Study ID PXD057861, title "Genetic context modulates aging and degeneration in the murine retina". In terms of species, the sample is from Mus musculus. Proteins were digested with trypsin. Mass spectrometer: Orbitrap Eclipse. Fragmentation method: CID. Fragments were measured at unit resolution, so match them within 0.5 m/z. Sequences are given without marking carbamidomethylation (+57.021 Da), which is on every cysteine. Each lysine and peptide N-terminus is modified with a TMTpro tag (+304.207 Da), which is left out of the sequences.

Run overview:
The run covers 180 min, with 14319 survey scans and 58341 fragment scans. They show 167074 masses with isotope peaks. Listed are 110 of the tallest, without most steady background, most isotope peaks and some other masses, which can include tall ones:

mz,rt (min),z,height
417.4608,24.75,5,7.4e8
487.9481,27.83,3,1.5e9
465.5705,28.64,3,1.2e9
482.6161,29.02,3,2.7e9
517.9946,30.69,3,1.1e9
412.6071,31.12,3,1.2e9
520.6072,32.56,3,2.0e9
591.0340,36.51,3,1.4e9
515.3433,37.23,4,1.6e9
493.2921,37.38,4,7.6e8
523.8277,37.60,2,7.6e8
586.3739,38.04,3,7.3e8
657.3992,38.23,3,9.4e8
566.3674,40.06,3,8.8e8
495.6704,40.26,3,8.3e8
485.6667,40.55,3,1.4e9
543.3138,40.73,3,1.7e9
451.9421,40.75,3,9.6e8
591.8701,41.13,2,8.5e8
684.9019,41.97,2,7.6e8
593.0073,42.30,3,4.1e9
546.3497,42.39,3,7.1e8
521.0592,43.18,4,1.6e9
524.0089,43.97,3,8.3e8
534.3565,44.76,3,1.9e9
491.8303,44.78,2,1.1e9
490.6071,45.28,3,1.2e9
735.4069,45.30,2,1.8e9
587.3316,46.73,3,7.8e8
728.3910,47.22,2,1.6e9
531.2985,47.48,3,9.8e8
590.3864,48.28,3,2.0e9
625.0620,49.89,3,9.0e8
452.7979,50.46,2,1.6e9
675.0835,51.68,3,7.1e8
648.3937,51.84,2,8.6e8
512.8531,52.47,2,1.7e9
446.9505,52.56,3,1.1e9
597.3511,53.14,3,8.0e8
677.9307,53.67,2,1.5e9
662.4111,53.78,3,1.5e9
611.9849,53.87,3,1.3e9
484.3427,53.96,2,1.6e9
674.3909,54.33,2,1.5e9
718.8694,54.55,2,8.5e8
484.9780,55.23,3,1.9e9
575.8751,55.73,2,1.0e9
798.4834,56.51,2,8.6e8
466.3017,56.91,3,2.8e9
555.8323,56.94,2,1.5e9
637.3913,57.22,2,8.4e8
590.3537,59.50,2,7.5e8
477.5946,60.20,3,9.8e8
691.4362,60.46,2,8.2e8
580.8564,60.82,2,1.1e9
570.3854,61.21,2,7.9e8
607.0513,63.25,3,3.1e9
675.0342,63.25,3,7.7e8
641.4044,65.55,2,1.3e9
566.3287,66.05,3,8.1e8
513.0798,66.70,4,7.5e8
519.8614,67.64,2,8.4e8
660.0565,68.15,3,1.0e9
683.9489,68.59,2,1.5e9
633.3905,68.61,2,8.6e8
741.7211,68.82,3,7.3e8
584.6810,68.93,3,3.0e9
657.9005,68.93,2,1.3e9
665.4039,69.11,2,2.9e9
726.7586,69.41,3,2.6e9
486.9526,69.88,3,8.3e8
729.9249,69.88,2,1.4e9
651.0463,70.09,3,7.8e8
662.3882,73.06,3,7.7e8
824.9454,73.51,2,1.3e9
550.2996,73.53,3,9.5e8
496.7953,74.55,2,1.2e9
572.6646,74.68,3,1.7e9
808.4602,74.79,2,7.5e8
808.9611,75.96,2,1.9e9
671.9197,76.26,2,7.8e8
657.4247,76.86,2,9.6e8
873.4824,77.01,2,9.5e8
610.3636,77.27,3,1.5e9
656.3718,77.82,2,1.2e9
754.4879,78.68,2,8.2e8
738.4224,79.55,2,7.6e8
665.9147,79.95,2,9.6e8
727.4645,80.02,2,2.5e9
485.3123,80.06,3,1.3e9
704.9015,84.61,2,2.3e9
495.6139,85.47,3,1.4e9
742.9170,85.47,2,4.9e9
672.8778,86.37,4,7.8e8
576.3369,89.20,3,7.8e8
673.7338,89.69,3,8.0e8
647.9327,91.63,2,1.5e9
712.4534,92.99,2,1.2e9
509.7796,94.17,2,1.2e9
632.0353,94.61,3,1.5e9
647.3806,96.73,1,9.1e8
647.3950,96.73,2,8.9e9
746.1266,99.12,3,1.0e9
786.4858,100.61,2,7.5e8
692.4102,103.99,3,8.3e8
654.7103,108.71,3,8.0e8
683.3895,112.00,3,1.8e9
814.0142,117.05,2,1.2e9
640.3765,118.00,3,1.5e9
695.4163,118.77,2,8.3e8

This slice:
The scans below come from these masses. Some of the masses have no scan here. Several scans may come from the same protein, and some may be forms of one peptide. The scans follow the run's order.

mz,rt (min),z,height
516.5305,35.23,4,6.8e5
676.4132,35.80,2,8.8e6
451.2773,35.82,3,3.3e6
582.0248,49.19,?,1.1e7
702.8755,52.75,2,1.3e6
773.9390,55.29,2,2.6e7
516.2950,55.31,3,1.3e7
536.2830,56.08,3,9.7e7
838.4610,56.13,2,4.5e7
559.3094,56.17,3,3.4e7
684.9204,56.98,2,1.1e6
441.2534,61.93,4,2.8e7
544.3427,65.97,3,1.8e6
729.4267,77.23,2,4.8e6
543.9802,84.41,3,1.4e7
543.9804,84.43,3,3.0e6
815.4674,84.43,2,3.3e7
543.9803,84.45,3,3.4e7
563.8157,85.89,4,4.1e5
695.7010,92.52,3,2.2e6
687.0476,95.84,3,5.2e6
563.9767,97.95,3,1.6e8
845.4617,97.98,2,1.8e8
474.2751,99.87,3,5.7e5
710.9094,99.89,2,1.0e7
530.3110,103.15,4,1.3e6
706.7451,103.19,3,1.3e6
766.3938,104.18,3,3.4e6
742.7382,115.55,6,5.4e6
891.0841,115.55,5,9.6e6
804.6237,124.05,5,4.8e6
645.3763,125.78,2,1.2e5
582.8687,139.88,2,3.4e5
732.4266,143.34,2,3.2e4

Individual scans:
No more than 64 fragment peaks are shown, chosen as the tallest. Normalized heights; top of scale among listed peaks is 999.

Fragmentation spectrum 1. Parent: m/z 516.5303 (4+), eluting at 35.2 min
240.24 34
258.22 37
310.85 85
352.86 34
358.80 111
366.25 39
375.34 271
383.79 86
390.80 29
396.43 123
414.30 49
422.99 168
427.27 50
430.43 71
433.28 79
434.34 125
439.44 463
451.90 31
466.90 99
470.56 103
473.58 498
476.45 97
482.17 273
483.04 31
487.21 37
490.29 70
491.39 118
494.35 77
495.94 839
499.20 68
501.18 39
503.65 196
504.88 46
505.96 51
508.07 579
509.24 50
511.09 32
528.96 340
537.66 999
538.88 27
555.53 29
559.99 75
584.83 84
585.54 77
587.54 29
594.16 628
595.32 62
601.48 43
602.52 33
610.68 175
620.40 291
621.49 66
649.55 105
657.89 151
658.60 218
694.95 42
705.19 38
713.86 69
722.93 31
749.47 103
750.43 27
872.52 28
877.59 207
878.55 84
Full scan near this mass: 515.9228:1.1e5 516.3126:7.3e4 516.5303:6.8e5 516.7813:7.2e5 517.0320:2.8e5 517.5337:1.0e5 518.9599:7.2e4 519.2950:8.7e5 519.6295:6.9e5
Ranking:
#1 EGEEQLQTQHQK 0.99
Assignments: 422.99: y4++, 473.58: y5++, 537.66: y6++, 594.16: y7++, 396.43: y7+++, 657.89: y8++, 482.17: y9+++, 434.34: b1, 491.39: b2, 620.40: b3, 310.85: b3++, 749.47: b4, 375.34: b4++, 877.59: b5, 495.94: b6++, 559.99: b7++, 610.68: b8++, 358.80: y3++ or y6+++, 621.49: b3 iso1, 750.43: b4 iso1, 878.55: b5 iso1

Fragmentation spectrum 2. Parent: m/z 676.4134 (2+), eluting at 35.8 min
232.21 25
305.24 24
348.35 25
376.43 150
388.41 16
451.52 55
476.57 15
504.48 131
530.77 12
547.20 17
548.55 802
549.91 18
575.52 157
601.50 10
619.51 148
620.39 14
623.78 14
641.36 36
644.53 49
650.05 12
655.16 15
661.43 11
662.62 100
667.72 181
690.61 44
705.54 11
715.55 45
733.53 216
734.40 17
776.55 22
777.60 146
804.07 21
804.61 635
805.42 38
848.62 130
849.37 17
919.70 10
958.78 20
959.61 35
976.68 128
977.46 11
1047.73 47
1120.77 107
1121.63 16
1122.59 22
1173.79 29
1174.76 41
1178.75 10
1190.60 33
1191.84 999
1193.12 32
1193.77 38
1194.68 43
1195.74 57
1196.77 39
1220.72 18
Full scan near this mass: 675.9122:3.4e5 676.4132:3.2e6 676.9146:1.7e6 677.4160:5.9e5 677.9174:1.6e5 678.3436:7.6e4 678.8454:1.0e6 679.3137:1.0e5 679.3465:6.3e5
Ranking:
#1 AQASAAPK 0.99
Assignments: 451.52: y1, 548.55: y2, 619.51: y3, 690.61: y4, 777.60: y5, 848.62: y6, 976.68: y7, 376.43: b1, 504.48: b2, 575.52: b3, 662.62: b4, 733.53: b5, 804.61: b6, 958.78: y7-H2O, 959.61: y7-NH3, 644.53: b4-H2O, 715.55: b5-H2O, 348.35: a1, 776.55: a6, 667.72: precursor-H2O++, 620.39: y3 iso1, 734.40: b5 iso1, 805.42: b6 iso1

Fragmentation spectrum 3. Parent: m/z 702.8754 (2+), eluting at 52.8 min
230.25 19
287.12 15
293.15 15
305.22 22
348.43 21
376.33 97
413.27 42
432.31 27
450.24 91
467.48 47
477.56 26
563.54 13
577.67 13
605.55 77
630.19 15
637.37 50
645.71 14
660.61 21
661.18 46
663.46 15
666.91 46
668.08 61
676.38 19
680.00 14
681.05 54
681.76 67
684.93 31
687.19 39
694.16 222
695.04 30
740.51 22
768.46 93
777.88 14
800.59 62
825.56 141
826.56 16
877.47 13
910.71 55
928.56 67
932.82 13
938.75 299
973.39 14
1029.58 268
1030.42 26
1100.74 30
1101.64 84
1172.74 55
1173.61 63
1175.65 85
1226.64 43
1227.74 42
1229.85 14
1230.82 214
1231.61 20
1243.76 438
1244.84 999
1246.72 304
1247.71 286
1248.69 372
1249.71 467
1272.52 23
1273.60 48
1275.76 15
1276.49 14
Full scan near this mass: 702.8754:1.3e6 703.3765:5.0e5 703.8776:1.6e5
Ranking:
#1 ATQYGIYER 0.99
Assignments: 467.48: y3, 637.37: y5, 800.59: y6, 928.56: y7, 1029.58: y8, 376.33: b1, 477.56: b2, 605.55: b3, 768.46: b4, 825.56: b5, 938.75: b6, 1101.64: b7, 1230.82: b8, 450.24: y3-NH3, 348.43: a1, 740.51: a4, 694.16: precursor-H2O++, 826.56: b5 iso1, 1030.42: y8 iso1

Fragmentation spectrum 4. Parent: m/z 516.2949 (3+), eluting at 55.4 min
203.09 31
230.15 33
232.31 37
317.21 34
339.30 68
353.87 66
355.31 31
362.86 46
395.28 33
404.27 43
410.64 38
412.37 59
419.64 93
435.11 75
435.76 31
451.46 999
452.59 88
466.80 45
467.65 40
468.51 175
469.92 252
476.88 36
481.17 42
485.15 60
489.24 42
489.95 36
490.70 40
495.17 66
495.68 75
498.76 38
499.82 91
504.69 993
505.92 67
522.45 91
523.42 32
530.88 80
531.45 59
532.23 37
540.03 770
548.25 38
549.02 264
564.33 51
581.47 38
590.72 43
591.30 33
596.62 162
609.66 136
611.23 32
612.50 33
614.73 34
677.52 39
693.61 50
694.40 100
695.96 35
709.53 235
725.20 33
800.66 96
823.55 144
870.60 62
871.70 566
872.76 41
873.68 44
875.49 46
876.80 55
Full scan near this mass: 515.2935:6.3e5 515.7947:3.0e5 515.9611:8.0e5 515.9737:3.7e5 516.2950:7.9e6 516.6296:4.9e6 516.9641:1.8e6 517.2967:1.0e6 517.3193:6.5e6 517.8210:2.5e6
Ranking:
#1 YQLNDSAK 0.99
Assignments: 451.46: y1, 522.45: y2, 609.66: y3, 362.86: y4++, 419.64: y5++, 468.51: b1, 709.53: b3, 823.55: b4, 412.37: b4++, 469.92: b5++, 549.02: b7++, 504.69: b6-H2O++, 540.03: b7-H2O++, 452.59: y1 iso1, 523.42: y2 iso1

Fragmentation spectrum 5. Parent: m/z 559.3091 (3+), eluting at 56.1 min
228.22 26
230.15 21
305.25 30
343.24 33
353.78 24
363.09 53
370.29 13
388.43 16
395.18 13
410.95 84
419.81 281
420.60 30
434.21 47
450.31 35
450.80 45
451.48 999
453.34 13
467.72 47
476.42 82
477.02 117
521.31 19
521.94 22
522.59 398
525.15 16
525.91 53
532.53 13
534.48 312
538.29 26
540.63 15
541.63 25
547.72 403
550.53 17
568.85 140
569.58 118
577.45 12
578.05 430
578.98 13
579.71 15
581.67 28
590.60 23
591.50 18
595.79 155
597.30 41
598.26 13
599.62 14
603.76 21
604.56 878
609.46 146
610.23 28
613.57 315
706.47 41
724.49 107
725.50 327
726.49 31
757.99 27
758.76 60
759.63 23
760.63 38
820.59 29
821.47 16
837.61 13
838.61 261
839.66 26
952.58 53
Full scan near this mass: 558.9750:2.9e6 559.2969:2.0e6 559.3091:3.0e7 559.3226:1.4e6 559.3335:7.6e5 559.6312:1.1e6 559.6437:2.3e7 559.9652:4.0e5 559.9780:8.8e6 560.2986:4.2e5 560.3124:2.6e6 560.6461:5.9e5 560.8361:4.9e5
Against scan 4, the neutral mass is about 129.04 Da heavier. Shared peaks include that scan's y1, y2 and y3. Shifted by that mass, divided by the ion's charge: scan 4's b1 to 597.30 (b2 here), b4 to 952.58 (b5 here), b4++ to 477.02 (b5++ here), b5++ to 534.48 (b6++ here), b7++ to 613.57 (b8++ here).
Ranking:
#1 EYQLNDSAK 0.99
Assignments: 451.48: y1, 522.59: y2, 609.46: y3, 724.49: y4, 476.42: y6++, 597.30: b2, 725.50: b3, 952.58: b5, 477.02: b5++, 534.48: b6++, 578.05: b7++, 613.57: b8++, 706.47: y4-H2O, 568.85: b7-H2O++, 604.56: b8-H2O++, 410.95: b4-H2O++ or y5-H2O++, 419.81: y5++ or b4++, 838.61: y5 or b4, 598.26: b2 iso1, 726.49: b3 iso1

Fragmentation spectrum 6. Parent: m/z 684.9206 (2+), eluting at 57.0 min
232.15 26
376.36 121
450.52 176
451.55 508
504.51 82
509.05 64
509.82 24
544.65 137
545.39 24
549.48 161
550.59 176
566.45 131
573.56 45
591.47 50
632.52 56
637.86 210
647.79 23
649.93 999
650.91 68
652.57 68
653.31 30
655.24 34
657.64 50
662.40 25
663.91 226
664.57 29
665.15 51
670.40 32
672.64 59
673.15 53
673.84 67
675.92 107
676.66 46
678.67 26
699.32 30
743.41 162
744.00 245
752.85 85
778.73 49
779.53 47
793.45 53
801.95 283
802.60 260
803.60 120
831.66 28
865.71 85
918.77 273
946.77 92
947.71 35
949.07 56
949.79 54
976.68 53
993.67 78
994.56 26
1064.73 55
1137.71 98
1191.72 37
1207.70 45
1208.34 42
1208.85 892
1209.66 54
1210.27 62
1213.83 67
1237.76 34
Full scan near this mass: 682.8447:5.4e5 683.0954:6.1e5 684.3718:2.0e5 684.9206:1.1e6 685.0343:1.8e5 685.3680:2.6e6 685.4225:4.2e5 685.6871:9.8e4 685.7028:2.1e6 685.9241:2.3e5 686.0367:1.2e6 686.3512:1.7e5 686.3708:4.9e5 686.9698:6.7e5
Ranking:
#1 AQSVIDK 0.95
Assignments: 451.55: y1, 566.45: y2, 778.73: y4, 865.71: y5, 993.67: y6, 376.36: b1, 504.51: b2, 591.47: b3, 918.77: b6, 549.48: y2-NH3, 976.68: y6-NH3, 573.56: b3-H2O, 672.64: b4-H2O, 675.92: precursor-H2O++, 994.56: y6 iso1

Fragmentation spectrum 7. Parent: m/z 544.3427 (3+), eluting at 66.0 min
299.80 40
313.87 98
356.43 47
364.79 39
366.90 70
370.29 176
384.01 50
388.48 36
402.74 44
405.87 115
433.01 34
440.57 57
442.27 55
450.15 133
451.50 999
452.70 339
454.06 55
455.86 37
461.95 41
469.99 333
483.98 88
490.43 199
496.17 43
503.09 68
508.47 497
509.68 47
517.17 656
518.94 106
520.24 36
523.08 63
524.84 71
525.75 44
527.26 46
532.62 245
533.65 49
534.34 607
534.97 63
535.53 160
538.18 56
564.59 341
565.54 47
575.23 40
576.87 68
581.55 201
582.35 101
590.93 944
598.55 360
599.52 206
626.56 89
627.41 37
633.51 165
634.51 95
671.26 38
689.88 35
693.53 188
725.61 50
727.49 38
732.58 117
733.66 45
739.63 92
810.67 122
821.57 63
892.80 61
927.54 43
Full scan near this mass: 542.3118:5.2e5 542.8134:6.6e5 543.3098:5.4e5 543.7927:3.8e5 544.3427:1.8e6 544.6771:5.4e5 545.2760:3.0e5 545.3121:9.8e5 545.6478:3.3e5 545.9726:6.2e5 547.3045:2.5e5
Ranking:
#1 HLAIAQELK 0.99
Assignments: 451.50: y1, 564.59: y2, 693.53: y3, 821.57: y4, 892.80: y5, 442.27: b1, 626.56: b3, 313.87: b3++, 739.63: b4, 370.29: b4++, 810.67: b5, 405.87: b5++, 469.99: b6++, 534.34: b7++, 590.93: b8++, 598.55: a3, 452.70: y1 iso1, 565.54: y2 iso1, 627.41: b3 iso1

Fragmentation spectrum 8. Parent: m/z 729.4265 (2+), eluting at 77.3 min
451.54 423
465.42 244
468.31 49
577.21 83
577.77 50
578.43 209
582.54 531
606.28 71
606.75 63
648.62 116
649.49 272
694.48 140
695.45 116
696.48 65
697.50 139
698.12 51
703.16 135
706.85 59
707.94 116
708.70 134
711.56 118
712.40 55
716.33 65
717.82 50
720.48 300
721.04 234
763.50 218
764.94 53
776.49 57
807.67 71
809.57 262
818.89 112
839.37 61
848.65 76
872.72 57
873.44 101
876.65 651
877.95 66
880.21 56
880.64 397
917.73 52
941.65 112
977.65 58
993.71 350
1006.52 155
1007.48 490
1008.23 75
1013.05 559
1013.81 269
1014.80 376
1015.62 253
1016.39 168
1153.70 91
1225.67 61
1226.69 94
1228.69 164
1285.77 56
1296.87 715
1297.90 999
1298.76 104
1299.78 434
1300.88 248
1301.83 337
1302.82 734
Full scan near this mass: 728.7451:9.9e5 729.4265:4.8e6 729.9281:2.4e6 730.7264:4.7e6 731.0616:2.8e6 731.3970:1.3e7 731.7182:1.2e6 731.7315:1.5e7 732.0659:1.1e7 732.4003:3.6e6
Ranking:
#1 CIANIMK 0.99
Assignments: 451.54: y1, 582.54: y2, 809.57: y4, 880.64: y5, 993.71: y6, 465.42: b1, 578.43: b2, 649.49: b3, 763.50: b4, 876.65: b5, 848.65: a5, 720.48: precursor-H2O++

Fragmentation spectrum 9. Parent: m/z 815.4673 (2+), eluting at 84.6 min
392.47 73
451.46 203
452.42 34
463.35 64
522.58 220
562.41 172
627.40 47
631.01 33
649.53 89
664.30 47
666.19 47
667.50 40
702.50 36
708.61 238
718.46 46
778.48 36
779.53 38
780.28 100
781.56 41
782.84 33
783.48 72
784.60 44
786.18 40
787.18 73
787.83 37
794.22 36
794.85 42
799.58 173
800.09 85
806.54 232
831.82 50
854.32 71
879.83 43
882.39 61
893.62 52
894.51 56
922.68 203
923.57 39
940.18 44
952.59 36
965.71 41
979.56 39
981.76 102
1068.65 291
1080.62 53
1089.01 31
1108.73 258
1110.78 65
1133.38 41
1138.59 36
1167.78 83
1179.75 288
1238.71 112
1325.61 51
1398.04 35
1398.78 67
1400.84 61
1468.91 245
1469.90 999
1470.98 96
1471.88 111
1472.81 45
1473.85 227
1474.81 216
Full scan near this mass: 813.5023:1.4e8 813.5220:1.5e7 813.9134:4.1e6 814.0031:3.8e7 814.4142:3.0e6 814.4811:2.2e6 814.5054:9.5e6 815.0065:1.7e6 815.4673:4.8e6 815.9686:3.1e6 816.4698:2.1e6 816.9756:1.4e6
Ranking:
#1 SAVSCLWAK 0.99
Assignments: 451.46: y1, 522.58: y2, 708.61: y3, 981.76: y5, 1068.65: y6, 1167.78: y7, 1238.71: y8, 392.47: b1, 463.35: b2, 562.41: b3, 649.53: b4, 922.68: b6, 1108.73: b7, 1179.75: b8, 781.56: a5, 806.54: precursor-H2O++, 452.42: y1 iso1, 923.57: b6 iso1

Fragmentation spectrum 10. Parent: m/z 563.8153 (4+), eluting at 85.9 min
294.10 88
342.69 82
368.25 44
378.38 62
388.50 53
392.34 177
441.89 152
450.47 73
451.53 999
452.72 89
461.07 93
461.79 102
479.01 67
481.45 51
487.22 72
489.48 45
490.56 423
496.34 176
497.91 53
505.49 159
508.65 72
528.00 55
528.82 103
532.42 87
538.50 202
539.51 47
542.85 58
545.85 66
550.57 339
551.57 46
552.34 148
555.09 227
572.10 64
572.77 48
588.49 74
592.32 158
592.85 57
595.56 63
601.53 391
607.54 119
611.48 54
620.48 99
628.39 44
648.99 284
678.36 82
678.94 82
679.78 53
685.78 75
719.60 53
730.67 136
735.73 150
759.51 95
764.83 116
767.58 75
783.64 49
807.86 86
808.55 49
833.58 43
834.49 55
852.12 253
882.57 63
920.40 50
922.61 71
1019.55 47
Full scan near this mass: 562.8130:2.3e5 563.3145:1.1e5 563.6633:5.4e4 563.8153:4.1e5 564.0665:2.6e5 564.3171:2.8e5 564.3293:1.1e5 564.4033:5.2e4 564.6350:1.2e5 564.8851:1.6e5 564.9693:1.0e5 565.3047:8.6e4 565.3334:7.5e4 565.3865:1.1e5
Ranking:
#1 GQPPVVDGELYNEVK 0.99
Assignments: 451.53: y1, 550.57: y2, 735.73: y10++, 833.58: y12++, 783.64: b5, 528.00: b8++, 592.32: b9++, 648.99: b10++, 730.67: b11++, 852.12: b13++, 490.56: b2 or b7-H2O++, 452.72: y1 iso1, 551.57: y2 iso1

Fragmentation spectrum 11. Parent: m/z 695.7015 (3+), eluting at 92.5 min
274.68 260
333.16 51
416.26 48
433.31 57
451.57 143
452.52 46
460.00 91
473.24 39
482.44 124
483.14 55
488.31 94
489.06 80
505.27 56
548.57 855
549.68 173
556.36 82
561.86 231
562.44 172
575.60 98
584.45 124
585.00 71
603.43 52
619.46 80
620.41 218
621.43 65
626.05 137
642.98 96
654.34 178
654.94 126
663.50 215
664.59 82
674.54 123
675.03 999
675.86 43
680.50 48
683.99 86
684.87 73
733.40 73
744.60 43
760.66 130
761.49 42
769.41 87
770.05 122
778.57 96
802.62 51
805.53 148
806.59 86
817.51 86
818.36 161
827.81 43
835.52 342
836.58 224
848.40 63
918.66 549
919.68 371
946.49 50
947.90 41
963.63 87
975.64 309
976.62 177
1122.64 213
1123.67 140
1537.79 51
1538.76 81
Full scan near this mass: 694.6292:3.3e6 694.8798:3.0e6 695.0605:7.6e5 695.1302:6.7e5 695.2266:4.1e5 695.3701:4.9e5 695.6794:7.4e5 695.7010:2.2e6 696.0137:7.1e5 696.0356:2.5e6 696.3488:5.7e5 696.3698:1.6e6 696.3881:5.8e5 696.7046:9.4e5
Ranking:
#1 QWADIGFQGDDPK 0.99
Assignments: 451.57: y1, 548.57: y2, 663.50: y3, 778.57: y4, 835.52: y5, 963.63: y6, 482.44: y6++, 584.45: y8++, 433.31: b1, 619.46: b2, 805.53: b4, 918.66: b5, 460.00: b5++, 975.64: b6, 488.31: b6++, 1122.64: b7, 561.86: b7++, 626.05: b8++, 654.34: b9++, 1537.79: b11, 769.41: b11++, 817.51: y5-H2O, 946.49: y6-NH3, 575.60: y8-H2O++, 452.52: y1 iso1, 549.68: y2 iso1, 664.59: y3 iso1, 806.59: b4 iso1, 836.58: y5 iso1, 919.68: b5 iso1, 976.62: b6 iso1, 1123.67: b7 iso1

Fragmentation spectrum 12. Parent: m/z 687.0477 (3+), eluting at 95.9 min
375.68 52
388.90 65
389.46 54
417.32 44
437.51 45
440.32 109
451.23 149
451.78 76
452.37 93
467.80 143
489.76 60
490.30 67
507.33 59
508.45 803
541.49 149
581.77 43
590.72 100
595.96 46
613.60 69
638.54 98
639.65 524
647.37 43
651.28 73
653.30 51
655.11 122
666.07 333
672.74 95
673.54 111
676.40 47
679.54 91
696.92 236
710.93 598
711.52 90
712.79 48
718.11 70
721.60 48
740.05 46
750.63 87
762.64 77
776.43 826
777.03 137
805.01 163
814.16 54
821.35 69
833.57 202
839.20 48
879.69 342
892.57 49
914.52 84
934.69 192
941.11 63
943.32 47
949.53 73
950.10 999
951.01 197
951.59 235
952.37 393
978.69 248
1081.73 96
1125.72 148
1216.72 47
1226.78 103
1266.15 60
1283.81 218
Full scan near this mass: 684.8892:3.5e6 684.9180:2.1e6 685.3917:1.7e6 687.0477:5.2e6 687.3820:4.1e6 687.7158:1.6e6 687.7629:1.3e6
Ranking:
#1 FQVAEVFTGHMGK 0.99
Assignments: 508.45: y2, 639.65: y3, 833.57: y5, 417.32: y5++, 934.69: y6, 467.80: y6++, 1081.73: y7, 541.49: y7++, 679.54: b3, 750.63: b4, 879.69: b5, 440.32: b5++, 978.69: b6, 1125.72: b7, 1226.78: b8, 1283.81: b9, 710.93: b10++, 776.43: y4 or b11++

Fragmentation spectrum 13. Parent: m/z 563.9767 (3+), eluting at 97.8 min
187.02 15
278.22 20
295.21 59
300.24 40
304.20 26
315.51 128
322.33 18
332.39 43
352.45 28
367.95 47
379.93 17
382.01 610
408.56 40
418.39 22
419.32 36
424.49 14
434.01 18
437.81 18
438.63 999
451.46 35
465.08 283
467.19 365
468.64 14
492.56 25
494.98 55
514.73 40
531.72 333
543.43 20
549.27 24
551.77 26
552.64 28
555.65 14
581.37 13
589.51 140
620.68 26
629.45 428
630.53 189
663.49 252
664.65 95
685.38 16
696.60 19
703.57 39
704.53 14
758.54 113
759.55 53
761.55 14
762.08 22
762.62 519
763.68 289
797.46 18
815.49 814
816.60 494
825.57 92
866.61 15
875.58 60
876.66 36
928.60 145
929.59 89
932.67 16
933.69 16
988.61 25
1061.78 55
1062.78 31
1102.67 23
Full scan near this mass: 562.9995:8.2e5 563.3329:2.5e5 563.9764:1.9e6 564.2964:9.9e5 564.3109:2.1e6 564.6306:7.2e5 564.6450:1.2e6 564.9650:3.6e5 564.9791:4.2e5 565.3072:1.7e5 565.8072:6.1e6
Ranking:
#1 IMNVIGEPIDER 0.99
Assignments: 304.20: y2, 419.32: y3, 629.45: y5, 315.51: y5++, 815.49: y7, 408.56: y7++, 928.60: y8, 465.08: y8++, 418.39: b1, 663.49: b3, 762.62: b4, 382.01: b4++, 875.58: b5, 438.63: b5++, 932.67: b6, 467.19: b6++, 1061.78: b7, 531.72: b7++, 758.54: y6 or b11++, 630.53: y5 iso1, 664.65: b3 iso1, 763.68: b4 iso1, 816.60: y7 iso1, 876.66: b5 iso1, 929.59: y8 iso1, 1062.78: b7 iso1

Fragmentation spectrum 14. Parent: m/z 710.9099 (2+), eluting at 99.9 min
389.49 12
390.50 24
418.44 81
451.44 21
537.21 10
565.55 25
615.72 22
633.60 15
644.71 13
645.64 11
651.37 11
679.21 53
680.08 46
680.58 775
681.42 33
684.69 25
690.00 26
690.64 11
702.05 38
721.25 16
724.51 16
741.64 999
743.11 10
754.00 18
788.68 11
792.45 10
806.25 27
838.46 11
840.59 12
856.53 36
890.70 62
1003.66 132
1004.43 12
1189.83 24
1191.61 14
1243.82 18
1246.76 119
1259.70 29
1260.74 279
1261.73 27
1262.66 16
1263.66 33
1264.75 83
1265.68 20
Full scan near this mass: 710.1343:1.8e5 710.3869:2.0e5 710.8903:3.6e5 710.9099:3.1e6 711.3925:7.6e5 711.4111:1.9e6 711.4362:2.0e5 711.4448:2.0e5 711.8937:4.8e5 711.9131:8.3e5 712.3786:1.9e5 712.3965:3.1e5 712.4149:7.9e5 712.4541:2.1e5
Ranking:
#1 LFDPIIQDR 0.99
Assignments: 741.64: y6, 856.53: y7, 565.55: b2, 680.58: b3, 890.70: b5, 1246.76: b8, 390.50: a1, 418.44: b1 or y3, 1003.66: y8 or b6, 702.05: precursor-H2O++, 681.42: b3 iso1

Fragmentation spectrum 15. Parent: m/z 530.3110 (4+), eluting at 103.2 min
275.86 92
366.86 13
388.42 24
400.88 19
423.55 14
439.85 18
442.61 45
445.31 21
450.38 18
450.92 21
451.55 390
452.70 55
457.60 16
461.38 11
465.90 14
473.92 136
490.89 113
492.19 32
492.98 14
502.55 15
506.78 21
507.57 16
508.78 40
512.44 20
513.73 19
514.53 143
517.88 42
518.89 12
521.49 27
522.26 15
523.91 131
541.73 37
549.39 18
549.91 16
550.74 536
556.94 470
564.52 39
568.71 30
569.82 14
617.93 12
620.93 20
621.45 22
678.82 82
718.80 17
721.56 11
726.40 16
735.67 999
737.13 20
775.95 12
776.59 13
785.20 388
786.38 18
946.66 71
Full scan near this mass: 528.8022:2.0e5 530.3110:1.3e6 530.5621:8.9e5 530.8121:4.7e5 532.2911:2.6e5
Ranking:
#1 LHNMIVDLDNVVK 0.99
Assignments: 451.55: y1, 550.74: y2, 275.86: y2++, 564.52: b7++, 620.93: b8++, 678.82: b9++, 735.67: b10++, 785.20: b11++, 452.70: y1 iso1

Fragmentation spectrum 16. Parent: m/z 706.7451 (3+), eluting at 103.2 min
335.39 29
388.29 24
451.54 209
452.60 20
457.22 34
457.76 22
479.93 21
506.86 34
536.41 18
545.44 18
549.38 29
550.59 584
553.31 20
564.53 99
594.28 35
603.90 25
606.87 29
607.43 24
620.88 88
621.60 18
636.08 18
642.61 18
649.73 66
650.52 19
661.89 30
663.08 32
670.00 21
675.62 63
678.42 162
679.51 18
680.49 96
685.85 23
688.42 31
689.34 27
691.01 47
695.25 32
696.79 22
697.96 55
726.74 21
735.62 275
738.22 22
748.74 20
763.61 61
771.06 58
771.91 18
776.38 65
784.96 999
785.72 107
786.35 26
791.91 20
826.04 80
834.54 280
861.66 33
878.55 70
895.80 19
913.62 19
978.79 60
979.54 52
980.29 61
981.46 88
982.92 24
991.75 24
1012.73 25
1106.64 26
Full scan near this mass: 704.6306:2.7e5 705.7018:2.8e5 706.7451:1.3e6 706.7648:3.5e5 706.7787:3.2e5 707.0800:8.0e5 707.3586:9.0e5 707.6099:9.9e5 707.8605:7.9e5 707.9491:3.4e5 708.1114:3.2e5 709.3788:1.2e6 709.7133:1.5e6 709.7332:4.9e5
Same neutral mass as scan 15, in a different charge state and at about the same time. The peaks in common include scan 15's b7++, b8++, b9++, b10++, b11++, y1 and y2.
Ranking:
#1 LHNMIVDLDNVVK 0.99
Assignments: 451.54: y1, 550.59: y2, 649.73: y3, 763.61: y4, 991.75: y6, 1012.73: b6, 564.53: b7++, 620.88: b8++, 678.42: b9++, 735.62: b10++, 784.96: b11++, 834.54: b12++, 861.66: y5-NH3, 452.60: y1 iso1

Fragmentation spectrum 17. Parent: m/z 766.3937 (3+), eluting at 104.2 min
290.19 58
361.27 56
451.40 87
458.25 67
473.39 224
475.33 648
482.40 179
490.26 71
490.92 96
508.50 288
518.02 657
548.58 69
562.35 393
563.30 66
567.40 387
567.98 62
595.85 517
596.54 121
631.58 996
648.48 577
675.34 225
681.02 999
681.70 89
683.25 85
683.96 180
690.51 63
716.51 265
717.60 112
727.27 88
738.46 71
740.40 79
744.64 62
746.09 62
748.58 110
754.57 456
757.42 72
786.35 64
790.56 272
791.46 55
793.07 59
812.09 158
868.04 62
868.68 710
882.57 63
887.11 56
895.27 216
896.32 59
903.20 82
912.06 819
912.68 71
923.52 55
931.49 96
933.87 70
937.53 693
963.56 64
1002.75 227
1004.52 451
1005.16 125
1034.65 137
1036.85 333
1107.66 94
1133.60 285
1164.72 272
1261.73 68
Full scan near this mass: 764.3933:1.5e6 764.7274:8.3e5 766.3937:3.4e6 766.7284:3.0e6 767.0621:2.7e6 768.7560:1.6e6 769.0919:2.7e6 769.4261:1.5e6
Ranking:
#1 GTGGVDTAAVGAVFDISNADR 0.99
Assignments: 290.19: y2, 361.27: y3, 475.33: y4, 562.35: y5, 675.34: y6, 790.56: y7, 937.53: y8, 1036.85: y9, 1107.66: y10, 1164.72: y11, 963.56: b8, 482.40: b8++, 1034.65: b9, 518.02: b9++, 1133.60: b10, 567.40: b10++, 595.85: b11++, 1261.73: b12, 631.58: b12++, 681.02: b13++, 868.68: b16++, 912.06: b17++, 1004.52: b19++, 458.25: y4-NH3, 903.20: b17-H2O++, 563.30: y5 iso1

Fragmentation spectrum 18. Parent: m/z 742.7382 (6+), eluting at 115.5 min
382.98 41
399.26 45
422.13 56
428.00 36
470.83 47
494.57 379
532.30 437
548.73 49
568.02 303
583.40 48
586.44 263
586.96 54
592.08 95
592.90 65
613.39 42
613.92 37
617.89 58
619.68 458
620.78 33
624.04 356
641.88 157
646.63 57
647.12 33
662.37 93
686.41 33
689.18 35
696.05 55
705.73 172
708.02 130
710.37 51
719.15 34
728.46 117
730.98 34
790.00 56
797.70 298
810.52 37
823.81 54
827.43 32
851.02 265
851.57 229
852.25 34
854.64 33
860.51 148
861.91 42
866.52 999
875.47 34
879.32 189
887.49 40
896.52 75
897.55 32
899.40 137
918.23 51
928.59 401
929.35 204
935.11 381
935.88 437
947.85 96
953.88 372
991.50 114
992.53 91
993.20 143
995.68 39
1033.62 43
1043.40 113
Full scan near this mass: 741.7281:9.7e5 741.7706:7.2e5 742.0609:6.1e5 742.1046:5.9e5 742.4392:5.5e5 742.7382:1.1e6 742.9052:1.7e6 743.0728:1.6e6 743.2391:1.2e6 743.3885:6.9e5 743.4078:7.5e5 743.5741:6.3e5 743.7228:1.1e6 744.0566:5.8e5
Ranking:
#1 KGSITSVQAIYVPADDLTDPAPATTFAHLDATTVLSR 0.90
Assignments: 851.02: y16++, 935.11: y18++, 624.04: y18+++, 662.37: y19+++, 1043.40: y20++, 866.52: y25+++, 899.40: y26+++, 953.88: y27+++, 991.50: y28+++, 592.08: b6++, 641.88: b7++, 705.73: b8++, 797.70: b10++, 879.32: b11++, 928.59: b12++

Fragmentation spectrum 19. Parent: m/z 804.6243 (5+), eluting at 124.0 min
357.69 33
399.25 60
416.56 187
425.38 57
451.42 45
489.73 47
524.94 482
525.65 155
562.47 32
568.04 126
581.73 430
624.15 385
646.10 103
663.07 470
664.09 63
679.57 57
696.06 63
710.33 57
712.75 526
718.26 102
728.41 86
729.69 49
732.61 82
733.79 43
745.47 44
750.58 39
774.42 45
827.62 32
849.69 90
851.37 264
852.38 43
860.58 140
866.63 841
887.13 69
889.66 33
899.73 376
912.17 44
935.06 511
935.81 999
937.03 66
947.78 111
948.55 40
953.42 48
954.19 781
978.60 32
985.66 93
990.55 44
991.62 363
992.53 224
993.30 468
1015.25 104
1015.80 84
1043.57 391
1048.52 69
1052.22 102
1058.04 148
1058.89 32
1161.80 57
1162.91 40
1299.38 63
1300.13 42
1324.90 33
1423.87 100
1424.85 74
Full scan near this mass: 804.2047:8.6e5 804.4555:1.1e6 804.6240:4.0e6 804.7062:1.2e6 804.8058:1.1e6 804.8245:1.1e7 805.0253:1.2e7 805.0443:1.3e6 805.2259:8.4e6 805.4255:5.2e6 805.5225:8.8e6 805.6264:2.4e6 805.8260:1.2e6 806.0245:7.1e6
Relative to scan 18, this peptide measures about 432.30 Da lighter. The peaks in common include scan 18's y16++, y18++, y18+++ and y28+++.
Ranking:
#1 GSITSVQAIYVPADDLTDPAPATTFAHLDATTVLSR 0.90
Assignments: 851.37: y16++, 935.06: y18++, 624.15: y18+++, 991.62: y28+++, 1015.25: y29+++, 562.47: b3, 750.58: b5, 849.69: b6, 1048.52: b8, 524.94: b8++, 1161.80: b9, 1324.90: b10, 1423.87: b11, 732.61: b5-H2O, 663.07: b10++ or b4, 733.79: b5-H2O iso1, 1162.91: b9 iso1, 1424.85: b11 iso1

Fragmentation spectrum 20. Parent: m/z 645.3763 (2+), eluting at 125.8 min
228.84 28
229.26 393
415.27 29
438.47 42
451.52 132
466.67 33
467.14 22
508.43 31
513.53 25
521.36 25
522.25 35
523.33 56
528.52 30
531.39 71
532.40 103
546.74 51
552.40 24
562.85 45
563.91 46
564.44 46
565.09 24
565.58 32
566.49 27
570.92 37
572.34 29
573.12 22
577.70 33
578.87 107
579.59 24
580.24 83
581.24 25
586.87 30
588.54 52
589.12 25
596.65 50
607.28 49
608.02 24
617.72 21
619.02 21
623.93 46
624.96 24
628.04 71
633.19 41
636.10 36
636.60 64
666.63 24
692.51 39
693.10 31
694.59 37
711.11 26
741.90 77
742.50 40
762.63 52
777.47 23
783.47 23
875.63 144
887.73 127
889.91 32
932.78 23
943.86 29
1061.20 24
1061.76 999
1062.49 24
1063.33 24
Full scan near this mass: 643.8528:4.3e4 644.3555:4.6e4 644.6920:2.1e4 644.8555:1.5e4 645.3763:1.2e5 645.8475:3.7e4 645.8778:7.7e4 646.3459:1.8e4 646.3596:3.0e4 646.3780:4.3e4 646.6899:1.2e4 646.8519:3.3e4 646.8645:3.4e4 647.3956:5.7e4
Against scan 13, this peptide measures about 400.17 Da lighter. Shared peaks include that scan's b4, b5, b6 and b7. Shifted by that mass: that scan's y5 to 229.26 (y2 here), y7 to 415.27 (y4 here), y8 to 528.52 (y5 here).
Ranking:
#1 IMNVIGEPI 0.95
Assignments: 229.26: y2, 415.27: y4, 528.52: y5, 762.63: b4, 875.63: b5, 932.78: b6, 1061.76: b7, 531.39: b2-H2O, 532.40: b2-NH3

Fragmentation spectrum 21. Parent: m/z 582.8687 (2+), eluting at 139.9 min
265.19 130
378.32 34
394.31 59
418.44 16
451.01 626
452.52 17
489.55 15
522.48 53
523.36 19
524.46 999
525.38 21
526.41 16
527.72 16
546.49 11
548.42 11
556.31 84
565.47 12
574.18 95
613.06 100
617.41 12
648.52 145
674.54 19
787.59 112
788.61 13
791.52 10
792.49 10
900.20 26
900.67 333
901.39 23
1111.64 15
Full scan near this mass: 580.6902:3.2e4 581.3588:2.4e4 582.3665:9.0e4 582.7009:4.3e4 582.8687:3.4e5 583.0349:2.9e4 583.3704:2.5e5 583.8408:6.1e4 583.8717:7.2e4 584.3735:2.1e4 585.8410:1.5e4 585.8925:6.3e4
Ranking:
#1 IAGAGLLFV 0.99
Assignments: 265.19: y2, 378.32: y3, 674.54: b5, 787.59: b6, 900.67: b7, 574.18: precursor-H2O++, 788.61: b6 iso1

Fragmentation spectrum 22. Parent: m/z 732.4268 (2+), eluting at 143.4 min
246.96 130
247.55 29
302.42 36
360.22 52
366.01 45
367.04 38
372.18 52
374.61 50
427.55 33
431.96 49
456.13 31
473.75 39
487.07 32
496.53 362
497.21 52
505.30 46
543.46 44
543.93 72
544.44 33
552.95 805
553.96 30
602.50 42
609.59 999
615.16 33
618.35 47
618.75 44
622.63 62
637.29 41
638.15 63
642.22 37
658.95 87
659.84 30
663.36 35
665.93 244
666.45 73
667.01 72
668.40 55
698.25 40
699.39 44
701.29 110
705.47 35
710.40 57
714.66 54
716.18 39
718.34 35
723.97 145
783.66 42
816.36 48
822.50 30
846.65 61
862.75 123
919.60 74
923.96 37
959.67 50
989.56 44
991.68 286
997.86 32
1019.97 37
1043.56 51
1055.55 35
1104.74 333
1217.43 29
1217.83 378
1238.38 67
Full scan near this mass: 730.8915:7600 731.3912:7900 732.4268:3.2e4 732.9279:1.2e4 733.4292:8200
Ranking:
#1 TVLIMELINN 0.99
Assignments: 360.22: y3, 602.50: y5, 846.65: y7, 959.67: y8, 862.75: b5, 991.68: b6, 1104.74: b7, 1217.83: b8

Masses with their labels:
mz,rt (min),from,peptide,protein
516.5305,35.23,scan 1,EGEEQLQTQHQK,Polr2b
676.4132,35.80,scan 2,AQASAAPK,Atp5f1b
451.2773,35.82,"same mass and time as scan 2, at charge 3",AQASAAPK,Atp5f1b
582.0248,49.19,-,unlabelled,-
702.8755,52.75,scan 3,ATQYGIYER,Zdhhc17
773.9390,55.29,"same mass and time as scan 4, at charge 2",YQLNDSAK,Gnao1
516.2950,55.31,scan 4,YQLNDSAK,Gnao1
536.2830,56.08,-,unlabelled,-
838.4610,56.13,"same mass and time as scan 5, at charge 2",EYQLNDSAK,Gnao1
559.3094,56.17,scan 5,EYQLNDSAK,Gnao1
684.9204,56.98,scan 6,AQSVIDK,a variant or close relative of Apoa1
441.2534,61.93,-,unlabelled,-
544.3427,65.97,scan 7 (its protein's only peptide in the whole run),HLAIAQELK,Gpsm2 (rests on one peptide)
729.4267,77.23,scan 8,CIANIMK,Elmod2
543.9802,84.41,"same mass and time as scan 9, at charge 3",SAVSCLWAK,Hbb-b2 (or a close relative)
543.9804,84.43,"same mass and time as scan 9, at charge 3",SAVSCLWAK,Hbb-b2 (or a close relative)
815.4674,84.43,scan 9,SAVSCLWAK,Hbb-b2 (or a close relative)
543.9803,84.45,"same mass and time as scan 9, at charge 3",SAVSCLWAK,Hbb-b2 (or a close relative)
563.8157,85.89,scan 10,GQPPVVDGELYNEVK,Nudc
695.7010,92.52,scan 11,QWADIGFQGDDPK,Elmod2
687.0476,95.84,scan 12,FQVAEVFTGHMGK,Atp5f1b
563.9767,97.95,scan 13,IMNVIGEPIDER,Atp5f1b
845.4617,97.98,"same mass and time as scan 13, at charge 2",IMNVIGEPIDER,Atp5f1b
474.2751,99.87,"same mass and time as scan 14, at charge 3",LFDPIIQDR,Ckm
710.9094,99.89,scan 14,LFDPIIQDR,Ckm
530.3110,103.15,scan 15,LHNMIVDLDNVVK,Immt
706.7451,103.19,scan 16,LHNMIVDLDNVVK,Immt
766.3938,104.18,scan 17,GTGGVDTAAVGAVFDISNADR,Ckm
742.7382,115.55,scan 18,KGSITSVQAIYVPADDLTDPAPATTFAHLDATTVLSR,Atp5f1b
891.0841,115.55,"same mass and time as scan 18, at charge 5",KGSITSVQAIYVPADDLTDPAPATTFAHLDATTVLSR,Atp5f1b
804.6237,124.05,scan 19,GSITSVQAIYVPADDLTDPAPATTFAHLDATTVLSR,Atp5f1b
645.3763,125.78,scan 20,IMNVIGEPI,Atp5f1b
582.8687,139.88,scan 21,IAGAGLLFV,Immt
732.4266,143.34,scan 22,TVLIMELINN,Atp5f1b

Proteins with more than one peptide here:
- Scans 2, 12, 13, 18, 19, 20 and 22: 7 peptides of ATP synthase F(1) complex catalytic subunit beta, mitochondrial (Atp5f1b, P56480). These scans cover residues 48-55, 144-155, 213-222, 351-387 and 468-480 of its 529 residues.
- Scans 4 and 5: 2 peptides of Guanine nucleotide-binding protein G(o) subunit alpha (Gnao1, P18872). These scans cover residues 146-154 of its 354 residues.
- Scans 8 and 11: 2 peptides of ELMO domain-containing protein 2 (Elmod2, Q8BGF6). These scans cover residues 73-79 and 151-163 of its 293 residues.
- Scans 14 and 17: 2 peptides of Creatine kinase M-type (Ckm, P07310). These scans cover residues 88-96 and 321-341 of its 381 residues.
- Scans 15, 16 and 21: 2 peptides of MICOS complex subunit Mic60 (Immt, Q8CAQ8). These scans cover residues 46-54 and 330-342 of its 757 residues.